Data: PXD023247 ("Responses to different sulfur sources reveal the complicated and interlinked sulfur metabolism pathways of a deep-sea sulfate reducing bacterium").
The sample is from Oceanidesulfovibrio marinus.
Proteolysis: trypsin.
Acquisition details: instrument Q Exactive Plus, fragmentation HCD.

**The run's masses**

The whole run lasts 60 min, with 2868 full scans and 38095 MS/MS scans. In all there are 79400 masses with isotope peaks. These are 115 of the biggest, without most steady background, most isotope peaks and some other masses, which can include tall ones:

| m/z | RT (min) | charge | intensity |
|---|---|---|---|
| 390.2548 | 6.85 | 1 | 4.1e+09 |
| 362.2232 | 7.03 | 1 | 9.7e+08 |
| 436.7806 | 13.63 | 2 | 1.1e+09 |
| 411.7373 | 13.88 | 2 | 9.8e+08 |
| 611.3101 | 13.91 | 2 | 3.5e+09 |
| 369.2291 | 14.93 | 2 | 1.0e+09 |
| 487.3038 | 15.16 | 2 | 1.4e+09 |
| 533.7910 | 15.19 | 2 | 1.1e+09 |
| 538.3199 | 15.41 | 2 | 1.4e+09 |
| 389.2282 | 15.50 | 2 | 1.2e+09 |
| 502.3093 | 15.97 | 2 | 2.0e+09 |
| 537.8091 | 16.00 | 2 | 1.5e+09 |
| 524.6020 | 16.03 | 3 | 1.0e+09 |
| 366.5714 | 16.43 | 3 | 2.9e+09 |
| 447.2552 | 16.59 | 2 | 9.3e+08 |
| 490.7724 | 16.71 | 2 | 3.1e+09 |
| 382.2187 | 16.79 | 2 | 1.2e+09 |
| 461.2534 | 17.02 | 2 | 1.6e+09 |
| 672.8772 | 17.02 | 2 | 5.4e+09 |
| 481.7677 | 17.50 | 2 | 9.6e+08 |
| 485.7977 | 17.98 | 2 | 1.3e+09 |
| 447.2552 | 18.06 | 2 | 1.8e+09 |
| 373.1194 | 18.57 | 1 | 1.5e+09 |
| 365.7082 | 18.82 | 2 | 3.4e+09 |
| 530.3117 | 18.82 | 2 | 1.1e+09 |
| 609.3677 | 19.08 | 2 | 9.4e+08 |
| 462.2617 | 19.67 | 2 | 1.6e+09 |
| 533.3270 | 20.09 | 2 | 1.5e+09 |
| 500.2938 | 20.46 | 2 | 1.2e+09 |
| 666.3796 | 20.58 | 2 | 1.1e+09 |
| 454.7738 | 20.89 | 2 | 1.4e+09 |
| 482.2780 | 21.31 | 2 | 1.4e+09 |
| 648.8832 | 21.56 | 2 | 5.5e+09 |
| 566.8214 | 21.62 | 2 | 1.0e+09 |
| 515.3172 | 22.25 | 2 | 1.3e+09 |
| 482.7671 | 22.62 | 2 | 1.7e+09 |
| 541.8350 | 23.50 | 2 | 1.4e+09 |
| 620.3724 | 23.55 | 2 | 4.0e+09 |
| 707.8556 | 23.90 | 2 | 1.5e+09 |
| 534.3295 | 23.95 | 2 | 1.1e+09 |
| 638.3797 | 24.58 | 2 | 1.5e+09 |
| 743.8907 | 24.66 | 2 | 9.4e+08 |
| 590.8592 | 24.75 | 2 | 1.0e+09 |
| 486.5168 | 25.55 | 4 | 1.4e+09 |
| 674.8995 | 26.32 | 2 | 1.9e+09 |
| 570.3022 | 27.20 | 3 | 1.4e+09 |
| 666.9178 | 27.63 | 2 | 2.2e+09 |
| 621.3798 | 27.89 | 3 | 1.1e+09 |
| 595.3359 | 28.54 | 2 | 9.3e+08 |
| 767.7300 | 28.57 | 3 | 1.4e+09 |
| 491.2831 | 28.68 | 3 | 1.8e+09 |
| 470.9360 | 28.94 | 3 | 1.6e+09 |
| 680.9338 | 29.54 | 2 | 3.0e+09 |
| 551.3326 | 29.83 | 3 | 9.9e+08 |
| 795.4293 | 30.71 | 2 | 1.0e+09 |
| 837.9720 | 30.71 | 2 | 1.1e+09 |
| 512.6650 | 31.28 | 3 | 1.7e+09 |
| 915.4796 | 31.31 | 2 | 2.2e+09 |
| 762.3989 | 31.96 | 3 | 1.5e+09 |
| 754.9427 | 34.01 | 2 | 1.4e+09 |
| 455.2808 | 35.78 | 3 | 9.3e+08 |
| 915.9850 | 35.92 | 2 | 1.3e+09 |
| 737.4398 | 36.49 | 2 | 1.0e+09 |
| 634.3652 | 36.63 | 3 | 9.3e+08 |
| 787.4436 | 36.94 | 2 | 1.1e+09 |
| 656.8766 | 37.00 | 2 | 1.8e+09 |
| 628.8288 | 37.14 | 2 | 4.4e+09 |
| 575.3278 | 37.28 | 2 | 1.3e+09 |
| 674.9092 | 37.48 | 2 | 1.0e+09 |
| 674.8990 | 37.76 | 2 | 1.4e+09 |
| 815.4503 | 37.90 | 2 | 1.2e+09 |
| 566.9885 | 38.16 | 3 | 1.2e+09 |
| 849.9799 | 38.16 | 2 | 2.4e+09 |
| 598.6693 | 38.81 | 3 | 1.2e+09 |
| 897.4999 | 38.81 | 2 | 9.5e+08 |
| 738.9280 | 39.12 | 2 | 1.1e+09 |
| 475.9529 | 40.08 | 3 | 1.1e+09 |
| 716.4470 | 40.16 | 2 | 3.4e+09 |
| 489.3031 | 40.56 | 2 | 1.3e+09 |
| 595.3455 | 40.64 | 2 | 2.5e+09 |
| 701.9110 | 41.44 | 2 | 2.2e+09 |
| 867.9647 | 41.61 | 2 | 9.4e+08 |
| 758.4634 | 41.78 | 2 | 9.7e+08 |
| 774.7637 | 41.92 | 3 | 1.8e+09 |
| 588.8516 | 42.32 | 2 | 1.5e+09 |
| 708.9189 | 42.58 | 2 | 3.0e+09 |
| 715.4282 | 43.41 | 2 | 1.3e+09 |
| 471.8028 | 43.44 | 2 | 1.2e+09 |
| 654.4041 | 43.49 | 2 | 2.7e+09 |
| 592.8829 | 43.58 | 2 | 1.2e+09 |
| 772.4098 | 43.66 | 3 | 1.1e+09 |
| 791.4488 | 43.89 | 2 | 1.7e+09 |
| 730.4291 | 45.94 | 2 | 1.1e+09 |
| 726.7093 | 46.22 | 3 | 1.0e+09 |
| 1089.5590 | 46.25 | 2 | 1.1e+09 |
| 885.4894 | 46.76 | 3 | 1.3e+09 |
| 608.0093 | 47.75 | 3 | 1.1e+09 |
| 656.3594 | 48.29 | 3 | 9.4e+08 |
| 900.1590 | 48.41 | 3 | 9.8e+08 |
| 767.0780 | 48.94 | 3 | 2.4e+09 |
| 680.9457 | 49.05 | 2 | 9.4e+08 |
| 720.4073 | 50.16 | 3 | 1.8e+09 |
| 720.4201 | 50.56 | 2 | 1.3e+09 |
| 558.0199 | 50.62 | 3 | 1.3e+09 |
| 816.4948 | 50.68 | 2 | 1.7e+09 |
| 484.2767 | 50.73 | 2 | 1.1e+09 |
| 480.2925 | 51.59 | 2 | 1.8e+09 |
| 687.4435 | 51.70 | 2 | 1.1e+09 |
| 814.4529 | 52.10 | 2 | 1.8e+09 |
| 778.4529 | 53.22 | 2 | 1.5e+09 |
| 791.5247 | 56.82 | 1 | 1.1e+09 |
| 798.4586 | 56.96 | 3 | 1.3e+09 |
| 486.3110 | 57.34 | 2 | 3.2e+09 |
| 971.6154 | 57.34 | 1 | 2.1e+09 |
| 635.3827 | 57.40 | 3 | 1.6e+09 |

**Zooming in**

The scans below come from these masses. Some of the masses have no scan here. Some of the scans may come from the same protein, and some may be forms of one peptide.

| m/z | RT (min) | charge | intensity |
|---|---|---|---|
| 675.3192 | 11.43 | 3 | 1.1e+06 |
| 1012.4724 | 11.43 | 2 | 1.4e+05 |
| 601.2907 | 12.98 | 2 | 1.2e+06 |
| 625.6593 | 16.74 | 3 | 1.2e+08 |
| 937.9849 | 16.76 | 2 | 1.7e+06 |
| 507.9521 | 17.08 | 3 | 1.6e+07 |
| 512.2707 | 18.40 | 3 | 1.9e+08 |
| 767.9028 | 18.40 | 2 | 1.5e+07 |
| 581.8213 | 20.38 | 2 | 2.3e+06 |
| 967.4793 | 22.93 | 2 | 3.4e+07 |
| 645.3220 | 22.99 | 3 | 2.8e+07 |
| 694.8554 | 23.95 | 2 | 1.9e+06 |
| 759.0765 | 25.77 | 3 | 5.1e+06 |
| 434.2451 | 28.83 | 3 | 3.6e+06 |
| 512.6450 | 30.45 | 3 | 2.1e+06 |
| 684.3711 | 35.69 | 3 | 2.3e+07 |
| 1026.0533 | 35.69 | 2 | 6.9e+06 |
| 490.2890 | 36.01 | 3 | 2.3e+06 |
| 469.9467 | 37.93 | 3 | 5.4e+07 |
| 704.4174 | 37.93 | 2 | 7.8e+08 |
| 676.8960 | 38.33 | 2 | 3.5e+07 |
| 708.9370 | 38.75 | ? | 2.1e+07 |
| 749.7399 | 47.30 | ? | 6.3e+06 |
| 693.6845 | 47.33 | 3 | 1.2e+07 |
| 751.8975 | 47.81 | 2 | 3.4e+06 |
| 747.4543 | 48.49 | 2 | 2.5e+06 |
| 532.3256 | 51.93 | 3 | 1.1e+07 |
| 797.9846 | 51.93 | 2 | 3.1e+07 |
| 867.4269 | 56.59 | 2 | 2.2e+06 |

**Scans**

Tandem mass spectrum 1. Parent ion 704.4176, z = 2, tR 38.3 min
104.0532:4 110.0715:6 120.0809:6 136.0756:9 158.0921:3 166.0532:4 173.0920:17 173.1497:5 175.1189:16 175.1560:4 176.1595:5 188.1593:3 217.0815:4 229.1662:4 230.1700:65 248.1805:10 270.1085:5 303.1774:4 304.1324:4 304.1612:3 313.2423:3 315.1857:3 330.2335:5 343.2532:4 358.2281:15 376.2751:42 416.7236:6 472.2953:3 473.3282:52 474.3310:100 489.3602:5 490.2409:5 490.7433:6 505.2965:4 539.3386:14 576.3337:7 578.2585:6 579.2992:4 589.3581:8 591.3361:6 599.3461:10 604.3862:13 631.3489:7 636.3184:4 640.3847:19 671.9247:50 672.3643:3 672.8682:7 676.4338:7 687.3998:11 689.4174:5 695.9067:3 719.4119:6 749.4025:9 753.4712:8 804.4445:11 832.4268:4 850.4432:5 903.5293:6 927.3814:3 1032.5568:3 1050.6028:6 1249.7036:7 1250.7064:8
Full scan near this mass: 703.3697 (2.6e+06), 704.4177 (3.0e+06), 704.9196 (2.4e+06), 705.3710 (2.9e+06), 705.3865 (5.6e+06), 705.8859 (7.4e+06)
Fragment assignments: 120.0809: immonium F; 230.1700: cleaved tag; 330.2335: a1; 358.2281: b1; 376.2751: y1; 505.2965: b2; 576.3337: b3; 604.3862: y3; 689.4174: b4; 695.9067: prec-NH3++; 719.4119: y4; 804.4445: b5; 1032.5568: b7; 1050.6028: y7
First choice: (+229.16)-QFALDVEK(+229.16)
Probability: 99%
Protein: Nucleoside diphosphate kinase (ndk, A0A6P1ZEC6)
Likely co-fragmented peptide: (+229.16)-YADGLTM(+15.99)ADTAITYK(+229.16) (3+), giving 539.3386: y2; 579.2992: b3; 636.3184: b4; 640.3847: y3; 749.4025: b5; 753.4712: y4

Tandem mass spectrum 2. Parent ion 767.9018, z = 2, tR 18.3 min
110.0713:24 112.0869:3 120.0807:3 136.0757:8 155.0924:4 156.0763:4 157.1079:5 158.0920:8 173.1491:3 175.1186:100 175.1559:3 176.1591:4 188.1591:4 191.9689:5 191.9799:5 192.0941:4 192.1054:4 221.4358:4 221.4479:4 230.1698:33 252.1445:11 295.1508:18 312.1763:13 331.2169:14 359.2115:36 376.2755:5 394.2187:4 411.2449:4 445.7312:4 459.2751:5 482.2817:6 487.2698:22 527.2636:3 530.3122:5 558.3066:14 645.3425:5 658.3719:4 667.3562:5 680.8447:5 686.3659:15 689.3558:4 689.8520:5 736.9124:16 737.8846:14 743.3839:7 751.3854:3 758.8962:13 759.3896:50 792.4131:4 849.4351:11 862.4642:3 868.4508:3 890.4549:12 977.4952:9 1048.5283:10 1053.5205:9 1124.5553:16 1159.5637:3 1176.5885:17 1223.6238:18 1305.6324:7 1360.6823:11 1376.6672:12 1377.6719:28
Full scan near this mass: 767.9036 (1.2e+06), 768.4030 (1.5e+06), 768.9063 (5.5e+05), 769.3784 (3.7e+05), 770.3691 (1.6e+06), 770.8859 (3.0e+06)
Fragment assignments: 110.0713: immonium H; 112.0869: immonium R-NH3; 120.0807: immonium F; 136.0757: immonium Y; 157.1079: y1-H2O; 158.0920: y1-NH3; 175.1186: y1; 230.1698: cleaved tag; 295.1508: y2-NH3; 312.1763: y2; 331.2169: a1; 359.2115: b1; 394.2187: y3-NH3; 411.2449: y3; 459.2751: a2; 482.2817: y4; 487.2698: b2; 530.3122: a3; 558.3066: b3; 645.3425: y5; 658.3719: a4; 680.8447: b10++; 686.3659: b4; 743.3839: b5; 758.8962: prec-H2O++; 759.3896: prec-NH3++; 792.4131: y6; 849.4351: y7; 862.4642: a6; 890.4549: b6; 977.4952: y8; 1048.5283: y9; 1053.5205: b7; 1124.5553: b8; 1159.5637: y10-NH3; 1176.5885: y10; 1223.6238: b9; 1360.6823: b10
First choice: (+229.16)-EQAQGFYAVHR
Probability: 99%
Protein: Nucleoside diphosphate kinase (ndk, A0A6P1ZEC6)

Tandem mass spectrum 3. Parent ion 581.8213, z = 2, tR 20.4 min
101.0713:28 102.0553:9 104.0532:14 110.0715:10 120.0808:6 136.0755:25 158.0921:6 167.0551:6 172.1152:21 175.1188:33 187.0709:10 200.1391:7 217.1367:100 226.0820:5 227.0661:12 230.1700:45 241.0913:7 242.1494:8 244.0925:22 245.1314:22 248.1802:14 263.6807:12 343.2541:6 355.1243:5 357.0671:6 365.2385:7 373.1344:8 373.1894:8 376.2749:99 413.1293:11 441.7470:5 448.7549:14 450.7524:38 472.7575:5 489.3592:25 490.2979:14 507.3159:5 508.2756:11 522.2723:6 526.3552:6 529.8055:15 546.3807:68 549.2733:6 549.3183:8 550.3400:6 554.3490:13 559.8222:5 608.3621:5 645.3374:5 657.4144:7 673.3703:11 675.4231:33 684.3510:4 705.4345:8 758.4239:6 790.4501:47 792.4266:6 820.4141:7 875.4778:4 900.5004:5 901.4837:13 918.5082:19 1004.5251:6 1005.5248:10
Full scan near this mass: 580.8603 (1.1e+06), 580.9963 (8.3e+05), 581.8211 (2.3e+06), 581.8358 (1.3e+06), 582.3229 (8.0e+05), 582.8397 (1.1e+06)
Fragment assignments: 101.0713: immonium Q; 102.0553: immonium E; 104.0532: immonium M; 187.0709: internal EG; 217.1367: a2; 230.1700: cleaved tag; 242.1494: internal IQ; 244.0925: internal QD; 245.1314: b2; 355.1243: internal QDE-H2O; 373.1344: internal QDE; 373.1894: b3; 376.2749: y1; 450.7524: y6-H2O++; 489.3592: y2; 546.3807: y3; 657.4144: y4-H2O; 675.4231: y4; 790.4501: y5; 900.5004: y6-H2O; 901.4837: y6-NH3; 918.5082: y6
First choice: MIQDEGLK(+229.16)
Probability: 99%
Protein: Nucleoside diphosphate kinase (ndk, A0A6P1ZEC6)

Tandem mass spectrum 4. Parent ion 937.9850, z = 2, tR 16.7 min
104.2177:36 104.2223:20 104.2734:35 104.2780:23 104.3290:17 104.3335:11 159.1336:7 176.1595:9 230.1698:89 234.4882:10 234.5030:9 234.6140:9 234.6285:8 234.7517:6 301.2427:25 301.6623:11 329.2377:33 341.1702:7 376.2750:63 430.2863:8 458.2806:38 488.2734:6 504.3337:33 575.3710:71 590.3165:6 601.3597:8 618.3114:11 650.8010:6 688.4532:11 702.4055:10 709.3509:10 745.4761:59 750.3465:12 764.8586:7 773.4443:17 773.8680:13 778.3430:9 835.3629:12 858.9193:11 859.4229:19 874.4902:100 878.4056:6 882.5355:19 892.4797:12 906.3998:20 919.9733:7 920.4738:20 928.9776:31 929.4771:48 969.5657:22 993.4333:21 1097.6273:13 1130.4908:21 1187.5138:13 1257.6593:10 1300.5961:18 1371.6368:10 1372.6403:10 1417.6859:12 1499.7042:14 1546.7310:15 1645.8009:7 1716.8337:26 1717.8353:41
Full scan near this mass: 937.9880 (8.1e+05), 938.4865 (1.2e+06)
Fragment assignments: 230.1698: cleaved tag; 301.2427: a1; 329.2377: b1; 376.2750: y1; 430.2863: a2; 458.2806: b2; 504.3337: y2; 575.3710: y3; 590.3165: a3; 618.3114: b3; 650.8010: b10++; 688.4532: y4; 709.3509: y11++; 745.4761: y5; 750.3465: b12++; 764.8586: y12-H2O++; 773.8680: y12++; 778.3430: b4; 835.3629: b5; 878.4056: a6; 882.5355: y6; 906.3998: b6; 928.9776: prec-H2O++; 929.4771: prec-NH3++; 969.5657: y7; 993.4333: b7; 1097.6273: y9; 1130.4908: b8; 1187.5138: b9; 1257.6593: y10; 1300.5961: b10; 1371.6368: b11; 1372.6403: b11 M+1; 1417.6859: y11; 1499.7042: b12; 1546.7310: y12
First choice: (+229.16)-VEC(+57.02)C(+57.02)GASHGIAQK(+229.16)
Probability: 99%
Protein: Heterodisulfide reductase subunit B (E8L03_12010, A0ABX6NG57)

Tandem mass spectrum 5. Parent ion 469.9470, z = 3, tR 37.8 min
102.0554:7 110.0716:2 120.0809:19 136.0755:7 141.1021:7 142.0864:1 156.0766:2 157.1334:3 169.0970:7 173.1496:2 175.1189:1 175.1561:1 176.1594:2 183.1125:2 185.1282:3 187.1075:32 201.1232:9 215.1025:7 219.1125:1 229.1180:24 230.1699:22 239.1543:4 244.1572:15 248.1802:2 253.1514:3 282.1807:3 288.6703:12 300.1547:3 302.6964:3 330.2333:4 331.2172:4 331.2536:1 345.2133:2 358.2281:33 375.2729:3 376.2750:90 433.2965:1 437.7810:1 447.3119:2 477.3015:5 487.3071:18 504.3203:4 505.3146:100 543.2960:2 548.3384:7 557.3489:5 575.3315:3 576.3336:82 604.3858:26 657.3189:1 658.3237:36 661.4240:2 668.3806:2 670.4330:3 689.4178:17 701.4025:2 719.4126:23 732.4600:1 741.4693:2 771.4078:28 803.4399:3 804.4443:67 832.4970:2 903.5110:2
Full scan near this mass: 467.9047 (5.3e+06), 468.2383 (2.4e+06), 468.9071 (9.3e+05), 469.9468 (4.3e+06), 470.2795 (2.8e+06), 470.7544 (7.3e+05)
Same neutral mass as scan 1, at another charge and at about the same time. Recurring here: that scan's b1, b3, b4, b5, y1, y3 and y4.
Fragment assignments: 102.0554: immonium E; 120.0809: immonium F; 157.1334: internal AL-CO; 185.1282: internal AL; 187.1075: internal DV-CO; 201.1232: internal LD-CO; 215.1025: internal DV; 219.1125: internal FA; 229.1180: internal LD; 230.1699: cleaved tag; 244.1572: y2-H2O++; 300.1547: internal ALD; 302.6964: y3++; 330.2333: a1; 358.2281: b1; 376.2750: y1; 477.3015: a2; 487.3071: y2-H2O; 505.3146: y2; 548.3384: a3; 576.3336: b3; 604.3858: y3; 661.4240: a4; 689.4178: b4; 701.4025: y4-H2O; 719.4126: y4; 804.4443: b5; 832.4970: y5; 903.5110: b6
First choice: (+229.16)-QFALDVEK(+229.16)
Probability: 99%
Protein: Nucleoside diphosphate kinase (ndk, A0A6P1ZEC6)

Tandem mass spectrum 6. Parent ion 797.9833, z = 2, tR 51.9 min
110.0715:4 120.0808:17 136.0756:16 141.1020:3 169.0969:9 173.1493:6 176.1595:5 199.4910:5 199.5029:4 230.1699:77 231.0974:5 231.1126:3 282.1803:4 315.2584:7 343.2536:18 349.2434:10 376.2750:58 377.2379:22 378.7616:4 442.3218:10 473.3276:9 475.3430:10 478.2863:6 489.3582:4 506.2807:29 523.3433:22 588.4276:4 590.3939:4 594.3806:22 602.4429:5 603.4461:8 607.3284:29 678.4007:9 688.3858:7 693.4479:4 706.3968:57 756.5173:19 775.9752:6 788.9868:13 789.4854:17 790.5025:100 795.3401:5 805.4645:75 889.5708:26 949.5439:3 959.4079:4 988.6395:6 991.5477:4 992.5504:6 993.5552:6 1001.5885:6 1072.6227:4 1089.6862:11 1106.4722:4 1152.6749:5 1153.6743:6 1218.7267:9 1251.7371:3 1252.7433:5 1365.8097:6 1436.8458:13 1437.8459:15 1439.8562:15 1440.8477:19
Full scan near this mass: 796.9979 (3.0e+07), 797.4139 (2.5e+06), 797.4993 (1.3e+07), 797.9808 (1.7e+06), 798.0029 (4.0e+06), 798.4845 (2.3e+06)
Fragment assignments: 120.0808: immonium F; 230.1699: cleaved tag; 231.0974: internal ET; 349.2434: a1; 376.2750: y1; 377.2379: b1; 478.2863: a2; 506.2807: b2; 523.3433: y2; 594.3806: y3; 607.3284: b3; 678.4007: a4; 688.3858: b4-H2O; 693.4479: y4; 706.3968: b4; 790.5025: y5; 805.4645: b5; 889.5708: y6; 988.6395: y7; 1001.5885: b7; 1072.6227: b8; 1089.6862: y8; 1218.7267: y9
First choice: (+229.16)-FETVVPVAFK(+229.16)
Probability: 99%
Protein: CRISPR-associated endonuclease Cas1 (cas1e, A0ABX6NCQ3)

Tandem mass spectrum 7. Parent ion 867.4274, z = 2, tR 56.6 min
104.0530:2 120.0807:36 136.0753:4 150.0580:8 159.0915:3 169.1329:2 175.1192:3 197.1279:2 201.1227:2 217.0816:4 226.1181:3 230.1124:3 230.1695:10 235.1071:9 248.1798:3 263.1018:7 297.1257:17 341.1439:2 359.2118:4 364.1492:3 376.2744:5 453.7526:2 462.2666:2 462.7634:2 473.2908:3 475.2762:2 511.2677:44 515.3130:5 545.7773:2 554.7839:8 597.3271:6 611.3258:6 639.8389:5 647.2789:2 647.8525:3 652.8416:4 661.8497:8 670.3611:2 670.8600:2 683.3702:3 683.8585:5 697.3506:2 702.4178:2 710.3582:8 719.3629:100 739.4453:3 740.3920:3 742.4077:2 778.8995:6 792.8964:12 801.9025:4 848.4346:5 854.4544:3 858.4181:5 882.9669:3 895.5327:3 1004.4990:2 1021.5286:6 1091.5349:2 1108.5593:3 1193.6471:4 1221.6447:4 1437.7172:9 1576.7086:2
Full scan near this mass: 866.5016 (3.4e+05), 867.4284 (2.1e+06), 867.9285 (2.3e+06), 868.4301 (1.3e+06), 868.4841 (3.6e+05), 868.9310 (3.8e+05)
Fragment assignments: 104.0530: immonium M; 120.0807: immonium F; 150.0580: y1; 201.1227: internal SL; 217.0816: internal TD; 230.1695: cleaved tag; 235.1071: internal FD-CO; 263.1018: internal FD; 297.1257: y2; 359.2118: b1; 364.1492: internal TDF; 511.2677: b6++; 515.3130: b2; 545.7773: b7-H2O++; 554.7839: b7++; 611.3258: b8++; 652.8416: b9-H2O++; 661.8497: b9++; 710.3582: b10-H2O++; 719.3629: b10++; 742.4077: b4-NH3; 792.8964: b11++; 858.4181: prec-H2O++; 1004.4990: b6-NH3; 1021.5286: b6; 1091.5349: b7-NH3; 1108.5593: b7; 1193.6471: a8; 1221.6447: b8; 1437.7172: b10
First choice: (+229.16)-ERPFFDSLTDFM
Probability: 99%
Protein: Nucleoside diphosphate kinase (ndk, A0A6P1ZEC6)

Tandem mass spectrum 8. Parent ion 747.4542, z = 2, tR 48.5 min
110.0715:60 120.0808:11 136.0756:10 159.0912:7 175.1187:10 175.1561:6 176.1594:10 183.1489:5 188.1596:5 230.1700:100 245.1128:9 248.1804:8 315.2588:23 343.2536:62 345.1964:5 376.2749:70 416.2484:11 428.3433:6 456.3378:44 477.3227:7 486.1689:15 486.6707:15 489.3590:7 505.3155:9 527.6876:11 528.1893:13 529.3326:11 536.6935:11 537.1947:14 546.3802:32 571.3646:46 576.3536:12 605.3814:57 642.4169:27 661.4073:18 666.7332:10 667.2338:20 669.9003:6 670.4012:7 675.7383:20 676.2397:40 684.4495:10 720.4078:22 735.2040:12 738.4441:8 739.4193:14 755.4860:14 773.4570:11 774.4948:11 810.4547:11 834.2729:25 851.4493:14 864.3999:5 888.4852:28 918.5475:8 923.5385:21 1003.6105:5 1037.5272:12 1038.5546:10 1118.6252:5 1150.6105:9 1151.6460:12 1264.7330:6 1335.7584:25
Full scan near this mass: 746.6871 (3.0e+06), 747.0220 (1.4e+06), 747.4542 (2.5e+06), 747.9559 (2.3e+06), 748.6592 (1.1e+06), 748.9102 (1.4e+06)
Fragment assignments: 136.0756: immonium Y; 230.1700: cleaved tag; 315.2588: a1; 343.2536: b1; 376.2749: y1; 428.3433: a2; 456.3378: b2; 505.3155: y2; 571.3646: b3; 576.3536: y3; 684.4495: b4; 738.4441: prec-H2O++; 739.4193: y4; 755.4860: b5; 810.4547: y5; 918.5475: b6; 923.5385: y6; 1118.6252: b8; 1151.6460: y8
First choice: (+229.16)-LLDLAYAEK(+229.16)
Probability: 99%
Protein: Heterodisulfide reductase subunit B (E8L03_12010, A0ABX6NG57)

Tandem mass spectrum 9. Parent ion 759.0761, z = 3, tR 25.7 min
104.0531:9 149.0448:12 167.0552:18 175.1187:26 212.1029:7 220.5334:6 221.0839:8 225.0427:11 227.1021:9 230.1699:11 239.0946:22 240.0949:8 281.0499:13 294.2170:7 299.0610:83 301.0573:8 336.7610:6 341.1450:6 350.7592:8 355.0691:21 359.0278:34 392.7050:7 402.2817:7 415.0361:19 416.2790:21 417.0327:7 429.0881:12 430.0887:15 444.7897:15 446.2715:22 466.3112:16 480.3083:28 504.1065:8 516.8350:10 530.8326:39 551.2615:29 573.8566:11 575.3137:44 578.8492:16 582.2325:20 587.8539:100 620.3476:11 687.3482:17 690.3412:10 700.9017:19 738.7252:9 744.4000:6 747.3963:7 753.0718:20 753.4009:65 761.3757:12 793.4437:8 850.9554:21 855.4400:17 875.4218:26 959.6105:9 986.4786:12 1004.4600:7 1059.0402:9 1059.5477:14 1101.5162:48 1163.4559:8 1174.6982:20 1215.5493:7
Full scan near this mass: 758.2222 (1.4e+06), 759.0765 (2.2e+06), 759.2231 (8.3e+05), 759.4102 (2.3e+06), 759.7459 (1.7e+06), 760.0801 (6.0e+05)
Fragment assignments: 104.0531: immonium M; 175.1187: y1; 212.1029: internal NP; 227.1021: internal PE; 230.1699: cleaved tag; 294.2170: b1++; 341.1450: internal NPE; 350.7592: b2++; 416.2790: b3++; 444.7897: b4++; 446.2715: y4; 480.3083: b5++; 530.8326: b6++; 551.2615: y10++; 575.3137: y5; 578.8492: b7-H2O++; 587.8539: b7++; 690.3412: y6; 700.9017: b9++; 753.0718: prec-H2O+++; 753.4009: prec-NH3+++; 761.3757: y7; 793.4437: b11++; 850.9554: b12++; 875.4218: y8; 959.6105: b5; 1004.4600: y9; 1101.5162: y10; 1174.6982: b7; 1215.5493: y11
First choice: (+229.16)-K(+229.16)LMGATNPENADEGTIR
Probability: 99%
Protein: Nucleoside diphosphate kinase (ndk, A0A6P1ZEC6)

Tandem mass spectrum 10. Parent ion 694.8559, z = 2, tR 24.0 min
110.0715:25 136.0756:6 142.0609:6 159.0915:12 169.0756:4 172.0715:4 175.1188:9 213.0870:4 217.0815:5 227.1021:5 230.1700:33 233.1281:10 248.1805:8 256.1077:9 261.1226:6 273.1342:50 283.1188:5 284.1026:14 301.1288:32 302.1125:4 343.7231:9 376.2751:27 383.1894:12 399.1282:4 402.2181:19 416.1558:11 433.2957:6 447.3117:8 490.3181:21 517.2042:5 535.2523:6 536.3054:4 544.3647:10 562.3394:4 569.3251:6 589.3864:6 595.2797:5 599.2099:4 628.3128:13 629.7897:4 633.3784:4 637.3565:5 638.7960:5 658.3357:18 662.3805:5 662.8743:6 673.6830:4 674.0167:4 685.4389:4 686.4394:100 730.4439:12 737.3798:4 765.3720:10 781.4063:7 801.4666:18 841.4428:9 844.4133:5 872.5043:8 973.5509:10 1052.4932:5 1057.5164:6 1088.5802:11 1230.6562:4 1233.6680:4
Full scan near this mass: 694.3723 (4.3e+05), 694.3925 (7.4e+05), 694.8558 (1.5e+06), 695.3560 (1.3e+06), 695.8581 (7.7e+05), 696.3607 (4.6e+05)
Fragment assignments: 159.0915: immonium W; 213.0870: internal DP; 217.0815: internal DT; 230.1700: cleaved tag; 273.1342: a2; 283.1188: b2-H2O; 284.1026: b2-NH3; 301.1288: b2; 302.1125: internal WD; 376.2751: y1; 383.1894: internal ADPV; 399.1282: b3-NH3; 416.1558: b3; 490.3181: y2; 517.2042: b4; 589.3864: y3; 686.4394: y4; 801.4666: y5; 872.5043: y6; 973.5509: y7; 1088.5802: y8
First choice: NWDTADPVNK(+229.16)
Probability: 99%
Protein: CRISPR-associated endonuclease Cas1 (cas1e, A0ABX6NCQ3)

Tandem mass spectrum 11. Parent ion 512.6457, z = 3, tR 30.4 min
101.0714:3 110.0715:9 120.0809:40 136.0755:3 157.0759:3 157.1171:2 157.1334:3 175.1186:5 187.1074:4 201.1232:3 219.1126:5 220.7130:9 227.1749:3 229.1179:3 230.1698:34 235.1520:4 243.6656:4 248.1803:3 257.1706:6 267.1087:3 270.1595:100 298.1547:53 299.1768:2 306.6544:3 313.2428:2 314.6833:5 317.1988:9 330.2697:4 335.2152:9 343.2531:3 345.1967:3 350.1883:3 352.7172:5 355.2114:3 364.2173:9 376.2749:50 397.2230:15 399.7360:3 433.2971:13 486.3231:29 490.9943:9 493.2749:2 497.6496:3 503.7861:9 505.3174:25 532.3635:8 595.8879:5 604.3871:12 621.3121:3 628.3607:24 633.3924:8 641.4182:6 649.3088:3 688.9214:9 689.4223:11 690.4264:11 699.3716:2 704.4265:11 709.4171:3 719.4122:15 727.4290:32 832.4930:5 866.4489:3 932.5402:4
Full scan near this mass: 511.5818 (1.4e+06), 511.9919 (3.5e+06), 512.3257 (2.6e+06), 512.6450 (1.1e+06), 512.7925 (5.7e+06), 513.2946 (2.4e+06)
Relative to scan 1, the neutral mass is about 128.09 Da heavier. The peaks in common include that scan's y1, y3 and y4. Moved by the same mass: that scan's b1 to 486.3231 (b2 here), b2 to 633.3924 (b3 here), b3 to 704.4265 (b4 here), b5 to 932.5402 (b6 here).
Fragment assignments: 101.0714: immonium Q; 120.0809: immonium F; 230.1698: cleaved tag; 235.1520: b2-NH3++; 243.6656: b2++; 317.1988: b3++; 330.2697: a1; 352.7172: b4++; 376.2749: y1; 486.3231: b2; 505.3174: y2; 604.3871: y3; 633.3924: b3; 704.4265: b4; 719.4122: y4; 832.4930: y5; 932.5402: b6
First choice: K(+229.16)QFALDVEK(+229.16)
Probability: 95%
Protein: Nucleoside diphosphate kinase (ndk, A0A6P1ZEC6)

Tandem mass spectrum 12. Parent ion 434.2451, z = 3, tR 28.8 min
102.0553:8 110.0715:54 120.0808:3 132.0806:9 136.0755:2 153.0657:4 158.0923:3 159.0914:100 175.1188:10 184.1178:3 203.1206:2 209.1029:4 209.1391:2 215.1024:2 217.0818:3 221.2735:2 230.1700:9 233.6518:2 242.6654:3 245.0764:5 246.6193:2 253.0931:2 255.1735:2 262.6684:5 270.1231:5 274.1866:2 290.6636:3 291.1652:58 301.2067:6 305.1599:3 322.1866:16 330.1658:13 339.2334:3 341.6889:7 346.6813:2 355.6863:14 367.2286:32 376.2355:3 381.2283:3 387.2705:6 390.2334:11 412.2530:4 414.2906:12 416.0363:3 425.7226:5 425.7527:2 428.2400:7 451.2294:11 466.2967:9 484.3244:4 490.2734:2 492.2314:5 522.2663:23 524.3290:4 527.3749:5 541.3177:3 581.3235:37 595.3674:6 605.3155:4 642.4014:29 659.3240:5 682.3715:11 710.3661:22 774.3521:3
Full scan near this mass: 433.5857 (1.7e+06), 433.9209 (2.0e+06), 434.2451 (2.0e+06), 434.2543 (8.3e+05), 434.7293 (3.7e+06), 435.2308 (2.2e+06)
Fragment assignments: 102.0553: immonium E; 110.0715: immonium H; 120.0808: immonium F; 158.0923: y1-NH3; 175.1188: y1; 230.1700: cleaved tag; 301.2067: b1; 305.1599: y2-NH3; 322.1866: y2; 330.1658: y5++; 381.2283: b5-H2O++; 390.2334: b5++; 414.2906: b2; 425.7527: b6++; 428.2400: prec-H2O+++; 451.2294: y3; 490.2734: b7++; 522.2663: y4; 527.3749: b3; 642.4014: b4; 659.3240: y5; 774.3521: y6
First choice: (+229.16)-ALLN(+0.98)HAEFR
Probability: 99%
Protein: Redox-sensing transcriptional repressor Rex (rex, A0A6P1ZL15)

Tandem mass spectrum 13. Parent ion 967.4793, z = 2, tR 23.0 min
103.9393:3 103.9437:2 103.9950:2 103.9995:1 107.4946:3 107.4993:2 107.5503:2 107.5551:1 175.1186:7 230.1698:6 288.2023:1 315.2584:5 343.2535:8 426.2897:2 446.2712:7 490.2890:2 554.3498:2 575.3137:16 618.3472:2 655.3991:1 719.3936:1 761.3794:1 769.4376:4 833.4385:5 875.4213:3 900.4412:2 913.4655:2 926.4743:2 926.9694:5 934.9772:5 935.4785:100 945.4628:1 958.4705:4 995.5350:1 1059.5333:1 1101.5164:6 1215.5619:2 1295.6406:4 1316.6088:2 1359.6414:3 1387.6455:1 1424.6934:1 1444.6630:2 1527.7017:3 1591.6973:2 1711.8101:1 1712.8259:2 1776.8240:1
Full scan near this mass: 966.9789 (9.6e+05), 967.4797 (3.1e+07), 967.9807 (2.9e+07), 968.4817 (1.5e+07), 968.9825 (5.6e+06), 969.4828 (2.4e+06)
Compared with scan 9, this peptide measures about 341.26 Da lighter. Recurring here: scan 9's y1, y4, y5, y7, y8, y10 and y11. Moved by the same mass: scan 9's b5 to 618.3472 (b4 here), b7 to 833.4385 (b6 here).
Fragment assignments: 175.1186: y1; 230.1698: cleaved tag; 288.2023: y2; 315.2584: a1; 343.2535: b1; 426.2897: b2-CH4SO; 446.2712: y4; 490.2890: b2; 554.3498: b4-CH4SO; 575.3137: y5; 618.3472: b4; 655.3991: b5-CH4SO; 719.3936: b5; 761.3794: y7; 769.4376: b6-CH4SO; 833.4385: b6; 875.4213: y8; 913.4655: b7-NH3; 935.4785: prec-CH4SO++; 958.4705: prec-H2O++; 995.5350: b8-CH4SO; 1059.5333: b8; 1101.5164: y10; 1215.5619: y11; 1295.6406: b11-CH4SO; 1316.6088: y12; 1359.6414: b11; 1387.6455: y13; 1444.6630: y14; 1527.7017: b13-H2O; 1591.6973: y15
First choice: (+229.16)-LM(+15.99)GATNPENADEGTIR
Probability: 99%
Protein: Nucleoside diphosphate kinase (ndk, A0A6P1ZEC6)

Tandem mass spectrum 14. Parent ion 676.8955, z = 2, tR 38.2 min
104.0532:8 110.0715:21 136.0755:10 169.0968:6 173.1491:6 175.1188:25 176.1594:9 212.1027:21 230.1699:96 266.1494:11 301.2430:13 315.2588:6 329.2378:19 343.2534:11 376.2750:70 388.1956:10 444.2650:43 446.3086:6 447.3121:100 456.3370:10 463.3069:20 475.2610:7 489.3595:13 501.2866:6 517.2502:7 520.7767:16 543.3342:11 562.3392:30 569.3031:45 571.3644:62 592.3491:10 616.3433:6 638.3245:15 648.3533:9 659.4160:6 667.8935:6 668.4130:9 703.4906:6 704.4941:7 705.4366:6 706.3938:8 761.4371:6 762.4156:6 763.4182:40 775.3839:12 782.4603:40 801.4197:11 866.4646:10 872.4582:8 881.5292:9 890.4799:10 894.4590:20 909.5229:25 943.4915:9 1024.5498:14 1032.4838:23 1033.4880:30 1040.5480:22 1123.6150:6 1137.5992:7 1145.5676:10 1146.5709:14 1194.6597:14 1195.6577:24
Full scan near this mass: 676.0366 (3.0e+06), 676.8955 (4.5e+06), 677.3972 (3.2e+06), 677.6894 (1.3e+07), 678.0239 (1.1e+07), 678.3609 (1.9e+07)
Fragment assignments: 230.1699: cleaved tag; 301.2430: a1; 329.2378: b1; 376.2750: y1; 444.2650: b2; 463.3069: y2; 501.2866: b3; 592.3491: y3; 648.3533: b4; 667.8935: prec-H2O++; 705.4366: y4; 761.4371: b5; 890.4799: b6; 909.5229: y6; 1024.5498: y7
First choice: (+229.16)-VN(+0.98)GFLESK(+229.16)
Probability: 99%
Protein: Efflux RND transporter periplasmic adaptor subunit (E8L03_11755, A0ABX6NG16)

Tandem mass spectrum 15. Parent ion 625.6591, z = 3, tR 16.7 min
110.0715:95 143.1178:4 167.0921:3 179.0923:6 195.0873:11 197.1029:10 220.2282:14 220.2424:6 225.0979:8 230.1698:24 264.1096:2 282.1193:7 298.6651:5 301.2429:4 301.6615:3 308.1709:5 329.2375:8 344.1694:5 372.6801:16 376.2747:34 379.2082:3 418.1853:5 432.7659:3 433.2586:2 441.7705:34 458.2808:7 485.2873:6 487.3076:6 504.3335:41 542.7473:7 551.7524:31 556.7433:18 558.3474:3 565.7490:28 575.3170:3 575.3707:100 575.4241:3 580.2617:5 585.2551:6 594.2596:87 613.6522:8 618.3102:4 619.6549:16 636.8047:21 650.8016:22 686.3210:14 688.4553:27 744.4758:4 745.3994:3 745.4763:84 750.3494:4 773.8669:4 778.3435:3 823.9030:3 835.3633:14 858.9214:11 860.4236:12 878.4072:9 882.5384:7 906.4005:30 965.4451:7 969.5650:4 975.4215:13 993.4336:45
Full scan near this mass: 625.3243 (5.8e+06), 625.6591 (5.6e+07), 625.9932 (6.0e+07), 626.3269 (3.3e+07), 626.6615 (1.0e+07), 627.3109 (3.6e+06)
Same neutral mass as scan 4, at another charge and at about the same time. The peaks in common include scan 4's y1, y2, y3, y4, y5, y6, y7 and y12++.
Fragment assignments: 110.0715: immonium H; 167.0921: internal HG-CO; 195.0873: internal HG; 197.1029: internal SH-CO; 225.0979: internal SH; 230.1698: cleaved tag; 264.1096: internal SHG-H2O; 282.1193: internal SHG; 301.2429: a1; 308.1709: internal HGI; 329.2375: b1; 376.2747: y1; 379.2082: internal HGIA; 433.2586: y6-NH3++; 441.7705: y6++; 458.2808: b2; 485.2873: y7++; 487.3076: y2-NH3; 504.3335: y2; 556.7433: b8-H2O++; 558.3474: y3-NH3; 565.7490: b8++; 575.3707: y3; 585.2551: b9-H2O++; 594.2596: b9++; 618.3102: b3; 619.6549: prec-H2O+++; 650.8016: b10++; 686.3210: b11++; 688.4553: y4; 745.4763: y5; 750.3494: b12++; 773.8669: y12++; 778.3435: b4; 835.3633: b5; 878.4072: a6; 882.5384: y6; 906.4005: b6; 969.5650: y7; 975.4215: b7-H2O; 993.4336: b7
First choice: (+229.16)-VEC(+57.02)C(+57.02)GASHGIAQK(+229.16)
Probability: 99%
Protein: Heterodisulfide reductase subunit B (E8L03_12010, A0ABX6NG57)

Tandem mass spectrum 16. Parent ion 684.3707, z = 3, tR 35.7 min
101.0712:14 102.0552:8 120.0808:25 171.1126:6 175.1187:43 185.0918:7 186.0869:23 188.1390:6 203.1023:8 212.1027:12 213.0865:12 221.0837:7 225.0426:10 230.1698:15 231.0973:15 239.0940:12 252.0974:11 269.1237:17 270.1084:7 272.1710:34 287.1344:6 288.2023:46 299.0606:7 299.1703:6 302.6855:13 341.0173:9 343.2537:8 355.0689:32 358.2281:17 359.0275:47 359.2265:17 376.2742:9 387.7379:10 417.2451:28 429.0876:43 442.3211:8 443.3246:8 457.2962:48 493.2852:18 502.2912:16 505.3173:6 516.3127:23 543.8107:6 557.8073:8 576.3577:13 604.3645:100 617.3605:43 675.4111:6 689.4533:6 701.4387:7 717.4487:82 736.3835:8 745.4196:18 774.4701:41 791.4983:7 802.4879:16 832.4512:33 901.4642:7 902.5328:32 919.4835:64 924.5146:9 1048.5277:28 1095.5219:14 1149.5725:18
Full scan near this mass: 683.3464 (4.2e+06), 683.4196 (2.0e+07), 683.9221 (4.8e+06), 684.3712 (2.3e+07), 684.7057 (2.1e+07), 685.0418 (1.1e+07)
Fragment assignments: 101.0712: immonium Q; 102.0552: immonium E; 120.0808: immonium F; 171.1126: internal LG; 175.1187: y1; 186.0869: internal GQ; 203.1023: internal TE-CO; 213.0865: internal TE-H2O; 230.1698: cleaved tag; 231.0973: internal TE; 269.1237: internal GQT-H2O; 287.1344: internal GQT; 288.2023: y2; 299.1703: internal LGQ; 358.2281: b1; 417.2451: y3; 457.2962: b2; 516.3127: y4; 604.3645: b3; 617.3605: y5; 689.4533: a4; 717.4487: b4; 745.4196: y6; 774.4701: b5; 832.4512: y7; 901.4642: y8-H2O; 902.5328: b6; 919.4835: y8; 1048.5277: y9; 1149.5725: y10
First choice: (+229.16)-QVFLGQTESSQTVEIR
Probability: 99%
Protein: Efflux RND transporter periplasmic adaptor subunit (E8L03_11755, A0ABX6NG16)

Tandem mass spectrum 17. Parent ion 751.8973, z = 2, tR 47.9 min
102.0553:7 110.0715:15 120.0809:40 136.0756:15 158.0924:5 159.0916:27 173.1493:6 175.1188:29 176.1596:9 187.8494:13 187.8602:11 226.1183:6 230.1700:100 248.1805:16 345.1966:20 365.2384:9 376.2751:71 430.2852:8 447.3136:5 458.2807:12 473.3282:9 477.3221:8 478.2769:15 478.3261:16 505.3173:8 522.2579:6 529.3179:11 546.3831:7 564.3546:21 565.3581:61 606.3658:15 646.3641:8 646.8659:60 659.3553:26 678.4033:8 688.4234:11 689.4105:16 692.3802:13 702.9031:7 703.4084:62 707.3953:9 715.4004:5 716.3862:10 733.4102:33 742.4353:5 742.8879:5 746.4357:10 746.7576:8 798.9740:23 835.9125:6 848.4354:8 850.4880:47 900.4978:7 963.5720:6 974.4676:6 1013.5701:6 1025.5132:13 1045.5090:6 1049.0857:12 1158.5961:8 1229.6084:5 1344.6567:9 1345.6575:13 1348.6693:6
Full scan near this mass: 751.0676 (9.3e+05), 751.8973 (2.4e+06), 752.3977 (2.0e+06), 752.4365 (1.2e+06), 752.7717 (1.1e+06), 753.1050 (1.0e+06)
Fragment assignments: 102.0553: immonium E; 120.0809: immonium F; 136.0756: immonium Y; 158.0924: y1-NH3; 175.1188: y1; 230.1700: cleaved tag; 345.1966: b1; 430.2852: a2; 458.2807: b2; 478.2769: y4; 529.3179: b3; 692.3802: b4; 742.8879: prec-H2O++; 974.4676: y8; 1025.5132: b7; 1045.5090: y9; 1158.5961: y10; 1229.6084: b9
First choice: (+229.16)-DLAYFGEFGVR
Probability: 99%
Protein: Redox-sensing transcriptional repressor Rex (rex, A0A6P1ZL15)

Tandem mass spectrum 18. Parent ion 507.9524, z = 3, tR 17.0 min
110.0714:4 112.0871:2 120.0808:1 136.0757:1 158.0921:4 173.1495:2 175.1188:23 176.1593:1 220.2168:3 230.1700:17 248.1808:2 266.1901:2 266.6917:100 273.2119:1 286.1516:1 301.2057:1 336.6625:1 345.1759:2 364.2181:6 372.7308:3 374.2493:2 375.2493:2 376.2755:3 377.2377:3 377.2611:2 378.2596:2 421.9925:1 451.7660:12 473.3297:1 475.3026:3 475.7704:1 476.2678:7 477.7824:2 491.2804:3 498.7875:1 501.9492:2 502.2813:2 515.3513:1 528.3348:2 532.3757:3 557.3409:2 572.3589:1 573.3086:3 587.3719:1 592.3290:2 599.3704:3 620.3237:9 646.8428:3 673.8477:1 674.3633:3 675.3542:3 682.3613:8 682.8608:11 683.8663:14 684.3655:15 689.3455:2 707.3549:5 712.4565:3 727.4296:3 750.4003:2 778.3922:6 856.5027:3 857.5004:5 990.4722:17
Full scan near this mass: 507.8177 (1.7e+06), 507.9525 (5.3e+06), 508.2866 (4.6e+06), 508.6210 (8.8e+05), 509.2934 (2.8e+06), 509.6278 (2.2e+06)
Fragment assignments: 112.0871: immonium R-NH3; 120.0808: immonium F; 158.0921: y1-NH3; 175.1188: y1; 230.1700: cleaved tag; 266.6917: y2++; 364.2181: y4-NH3++; 372.7308: y4++; 377.2377: b1; 451.7660: y6++; 491.2804: b2; 501.9492: prec-H2O+++; 502.2813: prec-NH3+++; 515.3513: y2-NH3; 532.3757: y2; 573.3086: y8++; 592.3290: a3; 620.3237: b3; 674.3633: b8++; 689.3455: b4-H2O; 707.3549: b4; 727.4296: y4-NH3; 750.4003: a5; 778.3922: b5; 990.4722: b7
First choice: (+229.16)-FNESAPDK(+229.16)R
Probability: 99%
Protein: CRISPR-associated endonuclease Cas1 (cas1e, A0ABX6NCQ3)

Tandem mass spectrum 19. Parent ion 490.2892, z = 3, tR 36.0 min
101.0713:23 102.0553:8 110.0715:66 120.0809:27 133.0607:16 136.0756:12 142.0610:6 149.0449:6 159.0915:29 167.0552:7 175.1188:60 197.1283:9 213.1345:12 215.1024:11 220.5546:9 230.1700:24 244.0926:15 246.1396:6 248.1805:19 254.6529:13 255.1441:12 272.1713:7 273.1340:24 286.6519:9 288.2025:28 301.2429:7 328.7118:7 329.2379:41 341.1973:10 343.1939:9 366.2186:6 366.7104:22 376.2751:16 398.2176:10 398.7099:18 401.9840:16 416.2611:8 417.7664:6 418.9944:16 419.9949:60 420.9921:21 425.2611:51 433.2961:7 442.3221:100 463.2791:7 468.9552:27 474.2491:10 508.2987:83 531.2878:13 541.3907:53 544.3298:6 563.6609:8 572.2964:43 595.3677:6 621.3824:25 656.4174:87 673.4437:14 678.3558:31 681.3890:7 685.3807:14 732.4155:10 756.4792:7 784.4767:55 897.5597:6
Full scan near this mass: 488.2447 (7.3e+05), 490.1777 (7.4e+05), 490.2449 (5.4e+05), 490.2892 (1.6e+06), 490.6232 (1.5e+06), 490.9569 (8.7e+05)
Fragment assignments: 101.0713: immonium Q; 110.0715: immonium H; 175.1188: y1; 213.1345: y3++; 215.1024: internal VD; 230.1700: cleaved tag; 244.0926: internal DQ; 254.6529: y4-CH4SO++; 286.6519: y4++; 288.2025: y2; 301.2429: a1; 329.2379: b1; 343.1939: y5++; 398.7099: y6-NH3++; 425.2611: y3; 442.3221: b2; 468.9552: prec-CH4SO+++; 508.2987: y4-CH4SO; 541.3907: b3; 572.2964: y4; 621.3824: y5-CH4SO; 656.4174: b4; 685.3807: y5; 756.4792: a5; 784.4767: b5; 897.5597: b6
First choice: (+229.16)-VIVDQIM(+15.99)HLR
Probability: 99%
Protein: Efflux RND transporter periplasmic adaptor subunit (E8L03_11755, A0ABX6NG16)

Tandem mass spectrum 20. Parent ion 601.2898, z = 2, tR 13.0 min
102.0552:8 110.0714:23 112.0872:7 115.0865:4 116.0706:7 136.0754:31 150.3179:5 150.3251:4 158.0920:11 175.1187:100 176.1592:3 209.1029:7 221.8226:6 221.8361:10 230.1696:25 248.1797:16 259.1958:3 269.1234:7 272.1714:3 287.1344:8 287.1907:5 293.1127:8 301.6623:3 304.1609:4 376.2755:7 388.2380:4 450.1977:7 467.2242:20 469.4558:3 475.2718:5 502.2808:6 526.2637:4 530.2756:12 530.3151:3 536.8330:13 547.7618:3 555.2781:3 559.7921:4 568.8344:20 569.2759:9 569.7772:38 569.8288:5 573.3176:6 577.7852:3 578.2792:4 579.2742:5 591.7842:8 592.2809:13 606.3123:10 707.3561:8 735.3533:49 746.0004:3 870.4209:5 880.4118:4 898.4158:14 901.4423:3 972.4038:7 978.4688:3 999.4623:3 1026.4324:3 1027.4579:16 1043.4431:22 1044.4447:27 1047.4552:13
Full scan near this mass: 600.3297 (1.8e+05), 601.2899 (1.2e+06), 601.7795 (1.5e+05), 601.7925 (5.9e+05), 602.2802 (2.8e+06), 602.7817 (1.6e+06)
Fragment assignments: 102.0552: immonium E; 112.0872: immonium R-NH3; 136.0754: immonium Y; 158.0920: y1-NH3; 175.1187: y1; 230.1696: cleaved tag; 259.1958: a1; 287.1344: y2-NH3; 287.1907: b1; 293.1127: internal EY; 304.1609: y2; 388.2380: b2; 450.1977: y3-NH3; 467.2242: y3; 475.2718: b3; 592.2809: prec-H2O++; 606.3123: b4; 707.3561: a5; 735.3533: b5; 870.4209: a6; 880.4118: b6-H2O; 898.4158: b6; 999.4623: a7; 1027.4579: b7
First choice: (+229.16)-GTSMEYER
Probability: 99%
Protein: Heterodisulfide reductase subunit B (E8L03_12010, A0ABX6NG57)

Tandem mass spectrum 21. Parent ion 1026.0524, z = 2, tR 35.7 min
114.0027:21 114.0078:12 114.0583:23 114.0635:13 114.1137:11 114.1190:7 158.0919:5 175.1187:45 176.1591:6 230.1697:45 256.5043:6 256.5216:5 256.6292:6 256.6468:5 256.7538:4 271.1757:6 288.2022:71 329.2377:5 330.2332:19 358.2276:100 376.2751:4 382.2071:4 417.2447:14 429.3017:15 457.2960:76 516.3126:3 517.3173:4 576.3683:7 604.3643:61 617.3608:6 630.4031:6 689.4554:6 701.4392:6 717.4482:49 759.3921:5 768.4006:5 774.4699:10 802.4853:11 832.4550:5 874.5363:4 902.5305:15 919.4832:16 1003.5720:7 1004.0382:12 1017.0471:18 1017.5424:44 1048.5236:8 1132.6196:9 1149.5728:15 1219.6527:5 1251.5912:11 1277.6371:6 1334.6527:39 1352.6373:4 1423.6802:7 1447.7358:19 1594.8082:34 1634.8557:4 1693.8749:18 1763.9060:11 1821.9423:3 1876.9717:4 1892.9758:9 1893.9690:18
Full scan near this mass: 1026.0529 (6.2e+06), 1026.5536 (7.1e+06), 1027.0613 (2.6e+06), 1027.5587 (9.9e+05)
The same neutral mass as scan 16, in a different charge state and at about the same time. Shared peaks include that scan's y2, y3, y4, y5, y7, y8, y9 and y10.
Fragment assignments: 158.0919: y1-NH3; 175.1187: y1; 230.1697: cleaved tag; 271.1757: y2-NH3; 288.2022: y2; 330.2332: a1; 358.2276: b1; 417.2447: y3; 429.3017: a2; 457.2960: b2; 516.3126: y4; 576.3683: a3; 604.3643: b3; 617.3608: y5; 689.4554: a4; 717.4482: b4; 774.4699: b5; 832.4550: y7; 874.5363: a6; 902.5305: b6; 919.4832: y8; 1003.5720: b7; 1017.0471: prec-H2O++; 1017.5424: prec-NH3++; 1048.5236: y9; 1132.6196: b8; 1149.5728: y10; 1219.6527: b9; 1277.6371: y11; 1334.6527: y12; 1447.7358: y13; 1594.8082: y14; 1634.8557: b13; 1693.8749: y15; 1763.9060: b14; 1876.9717: b15
First choice: (+229.16)-QVFLGQTESSQTVEIR
Probability: 99%
Protein: Efflux RND transporter periplasmic adaptor subunit (E8L03_11755, A0ABX6NG16)

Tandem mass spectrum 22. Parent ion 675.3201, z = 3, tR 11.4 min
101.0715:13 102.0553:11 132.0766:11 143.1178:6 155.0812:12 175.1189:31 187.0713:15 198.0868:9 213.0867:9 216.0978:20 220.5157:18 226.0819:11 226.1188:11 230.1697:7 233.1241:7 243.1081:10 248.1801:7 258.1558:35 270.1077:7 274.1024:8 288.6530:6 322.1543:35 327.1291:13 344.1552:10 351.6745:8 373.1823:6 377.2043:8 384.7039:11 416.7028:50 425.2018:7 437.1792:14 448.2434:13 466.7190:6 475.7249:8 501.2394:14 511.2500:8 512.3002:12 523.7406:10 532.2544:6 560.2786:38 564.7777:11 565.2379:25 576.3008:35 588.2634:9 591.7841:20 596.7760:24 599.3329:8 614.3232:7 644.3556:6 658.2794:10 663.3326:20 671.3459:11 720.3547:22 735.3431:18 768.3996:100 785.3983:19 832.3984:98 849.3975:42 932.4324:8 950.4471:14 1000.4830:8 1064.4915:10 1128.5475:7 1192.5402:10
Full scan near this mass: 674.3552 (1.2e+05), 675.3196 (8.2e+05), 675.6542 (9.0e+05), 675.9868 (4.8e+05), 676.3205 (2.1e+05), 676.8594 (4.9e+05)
Fragment assignments: 101.0715: immonium Q; 102.0553: immonium E; 155.0812: internal PG; 175.1189: y1; 187.0713: internal GE; 198.0868: internal QS-H2O; 216.0978: internal QS; 226.1188: internal QP; 230.1697: cleaved tag; 243.1081: internal NQ; 258.1558: y2-CH4SO; 274.1024: internal SGE; 322.1543: y2; 344.1552: internal TNQ; 373.1823: y3-CH4SO; 377.2043: b1; 384.7039: y7-CH4SO++; 416.7028: y7++; 437.1792: y3; 448.2434: b2; 501.2394: y4-CH4SO; 511.2500: internal PGIQD; 512.3002: b3-CH4SO; 565.2379: y4; 576.3008: b3; 599.3329: b4-CH4SO; 614.3232: y5-CH4SO; 663.3326: b4; 671.3459: y6-CH4SO; 720.3547: b5; 735.3431: y6; 768.3996: y7-CH4SO; 785.3983: b6-CH4SO; 832.3984: y7; 849.3975: b6; 932.4324: b7-H2O; 950.4471: b7; 1000.4830: b8-CH4SO; 1064.4915: b8; 1128.5475: b9-CH4SO; 1192.5402: b9
First choice: (+229.16)-M(+15.99)AQSGETNQPGIQDM(+15.99)R
Probability: 99%
Protein: Efflux RND transporter periplasmic adaptor subunit (E8L03_11755, A0ABX6NG16)

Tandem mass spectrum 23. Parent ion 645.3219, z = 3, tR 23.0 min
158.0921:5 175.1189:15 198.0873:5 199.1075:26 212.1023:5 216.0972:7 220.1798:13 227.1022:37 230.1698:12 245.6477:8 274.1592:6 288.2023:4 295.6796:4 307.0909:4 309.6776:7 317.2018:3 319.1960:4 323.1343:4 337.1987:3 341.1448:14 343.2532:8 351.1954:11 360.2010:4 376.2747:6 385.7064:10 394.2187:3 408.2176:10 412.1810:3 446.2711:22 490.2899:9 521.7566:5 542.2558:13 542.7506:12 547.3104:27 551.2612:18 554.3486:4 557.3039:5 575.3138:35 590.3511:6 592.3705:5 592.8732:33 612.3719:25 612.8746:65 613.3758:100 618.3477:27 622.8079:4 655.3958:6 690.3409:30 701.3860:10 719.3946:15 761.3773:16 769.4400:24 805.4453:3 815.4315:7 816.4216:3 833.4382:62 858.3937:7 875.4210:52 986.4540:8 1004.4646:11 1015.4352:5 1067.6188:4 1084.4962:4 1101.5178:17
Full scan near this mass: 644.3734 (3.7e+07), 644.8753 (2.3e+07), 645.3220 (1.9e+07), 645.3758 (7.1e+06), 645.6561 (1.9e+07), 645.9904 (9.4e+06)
Same neutral mass as scan 13, in a different charge state and at about the same time. The peaks in common include that scan's b6, y1, y2, y4, y5, y7, y8 and y10.
Fragment assignments: 158.0921: y1-NH3; 175.1189: y1; 198.0873: internal TN-H2O; 199.1075: internal PE-CO; 212.1023: internal NP; 216.0972: internal TN; 227.1022: internal PE; 230.1698: cleaved tag; 288.2023: y2; 323.1343: internal NPE-H2O; 341.1448: internal NPE; 343.2532: b1; 412.1810: internal PENA; 446.2711: y4; 490.2899: b2; 542.2558: y10-H2O++; 542.7506: y10-NH3++; 547.3104: b3; 551.2612: y10++; 554.3486: b4-CH4SO; 557.3039: y5-H2O; 575.3138: y5; 590.3511: a4; 618.3477: b4; 655.3958: b5-CH4SO; 690.3409: y6; 701.3860: b5-H2O; 719.3946: b5; 761.3773: y7; 769.4400: b6-CH4SO; 805.4453: a6; 815.4315: b6-H2O; 833.4382: b6; 858.3937: y8-NH3; 875.4210: y8; 986.4540: y9-H2O; 1004.4646: y9; 1084.4962: y10-NH3; 1101.5178: y10
First choice: (+229.16)-LM(+15.99)GATNPENADEGTIR
Probability: 99%
Protein: Nucleoside diphosphate kinase (ndk, A0A6P1ZEC6)

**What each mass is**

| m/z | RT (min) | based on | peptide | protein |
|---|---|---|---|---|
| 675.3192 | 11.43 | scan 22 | (+229.16)-M(+15.99)AQSGETNQPGIQDM(+15.99)R | Efflux RND transporter periplasmic adaptor subunit (A0ABX6NG16) |
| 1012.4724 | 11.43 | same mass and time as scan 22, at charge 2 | (+229.16)-M(+15.99)AQSGETNQPGIQDM(+15.99)R | Efflux RND transporter periplasmic adaptor subunit (A0ABX6NG16) |
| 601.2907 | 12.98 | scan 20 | (+229.16)-GTSMEYER | Heterodisulfide reductase subunit B (A0ABX6NG57) |
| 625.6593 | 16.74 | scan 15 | (+229.16)-VEC(+57.02)C(+57.02)GASHGIAQK(+229.16) | Heterodisulfide reductase subunit B (A0ABX6NG57) |
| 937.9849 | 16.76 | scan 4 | (+229.16)-VEC(+57.02)C(+57.02)GASHGIAQK(+229.16) | Heterodisulfide reductase subunit B (A0ABX6NG57) |
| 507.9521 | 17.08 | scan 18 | (+229.16)-FNESAPDK(+229.16)R | cas1e |
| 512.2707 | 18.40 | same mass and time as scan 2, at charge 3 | (+229.16)-EQAQGFYAVHR | ndk |
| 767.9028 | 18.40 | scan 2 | (+229.16)-EQAQGFYAVHR | ndk |
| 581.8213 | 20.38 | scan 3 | MIQDEGLK(+229.16) | ndk |
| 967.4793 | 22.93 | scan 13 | (+229.16)-LM(+15.99)GATNPENADEGTIR | ndk |
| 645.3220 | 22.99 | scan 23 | (+229.16)-LM(+15.99)GATNPENADEGTIR | ndk |
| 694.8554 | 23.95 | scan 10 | NWDTADPVNK(+229.16) | cas1e |
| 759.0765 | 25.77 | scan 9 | (+229.16)-K(+229.16)LMGATNPENADEGTIR | ndk |
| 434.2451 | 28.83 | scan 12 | (+229.16)-ALLN(+0.98)HAEFR | rex |
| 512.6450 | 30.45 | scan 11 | K(+229.16)QFALDVEK(+229.16) | ndk |
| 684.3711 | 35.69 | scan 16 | (+229.16)-QVFLGQTESSQTVEIR | Efflux RND transporter periplasmic adaptor subunit (A0ABX6NG16) |
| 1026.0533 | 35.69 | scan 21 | (+229.16)-QVFLGQTESSQTVEIR | Efflux RND transporter periplasmic adaptor subunit (A0ABX6NG16) |
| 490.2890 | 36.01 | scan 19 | (+229.16)-VIVDQIM(+15.99)HLR | Efflux RND transporter periplasmic adaptor subunit (A0ABX6NG16) |
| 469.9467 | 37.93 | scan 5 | (+229.16)-QFALDVEK(+229.16) | ndk |
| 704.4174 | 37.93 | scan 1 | (+229.16)-QFALDVEK(+229.16) | ndk |
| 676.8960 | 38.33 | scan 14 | (+229.16)-VN(+0.98)GFLESK(+229.16) | Efflux RND transporter periplasmic adaptor subunit (A0ABX6NG16) |
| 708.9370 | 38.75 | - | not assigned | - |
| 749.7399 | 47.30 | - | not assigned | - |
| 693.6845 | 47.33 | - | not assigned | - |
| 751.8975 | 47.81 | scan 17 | (+229.16)-DLAYFGEFGVR | rex |
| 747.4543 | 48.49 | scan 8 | (+229.16)-LLDLAYAEK(+229.16) | Heterodisulfide reductase subunit B (A0ABX6NG57) |
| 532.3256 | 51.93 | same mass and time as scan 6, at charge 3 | (+229.16)-FETVVPVAFK(+229.16) | cas1e |
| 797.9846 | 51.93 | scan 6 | (+229.16)-FETVVPVAFK(+229.16) | cas1e |
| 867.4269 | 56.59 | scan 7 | (+229.16)-ERPFFDSLTDFM | ndk |

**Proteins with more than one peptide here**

- Scans 1, 2, 3, 5, 7, 9, 11, 13 and 23: 7 peptides of Nucleoside diphosphate kinase (ndk, A0A6P1ZEC6). These scans cover residues 25-32, 44-66 and 87-112 of its 139 residues.
- Scans 4, 8, 15 and 20: 3 peptides of Heterodisulfide reductase subunit B (E8L03_12010, A0ABX6NG57). These scans cover residues 17-24, 192-204 and 214-222 of its 298 residues.
- Scans 6, 10 and 18: 3 peptides of CRISPR-associated endonuclease Cas1 (cas1e, A0ABX6NCQ3). These scans cover residues 123-131, 168-177 and 224-233 of its 303 residues.
- Scans 12 and 17: 2 peptides of Redox-sensing transcriptional repressor Rex (rex, A0A6P1ZL15). These scans cover residues 59-69 and 105-113 of its 219 residues.
- Scans 14, 16, 19, 21 and 22: 4 peptides of Efflux RND transporter periplasmic adaptor subunit (E8L03_11755, A0ABX6NG16). These scans cover residues 73-88, 91-98, 248-263 and 378-387 of its 412 residues.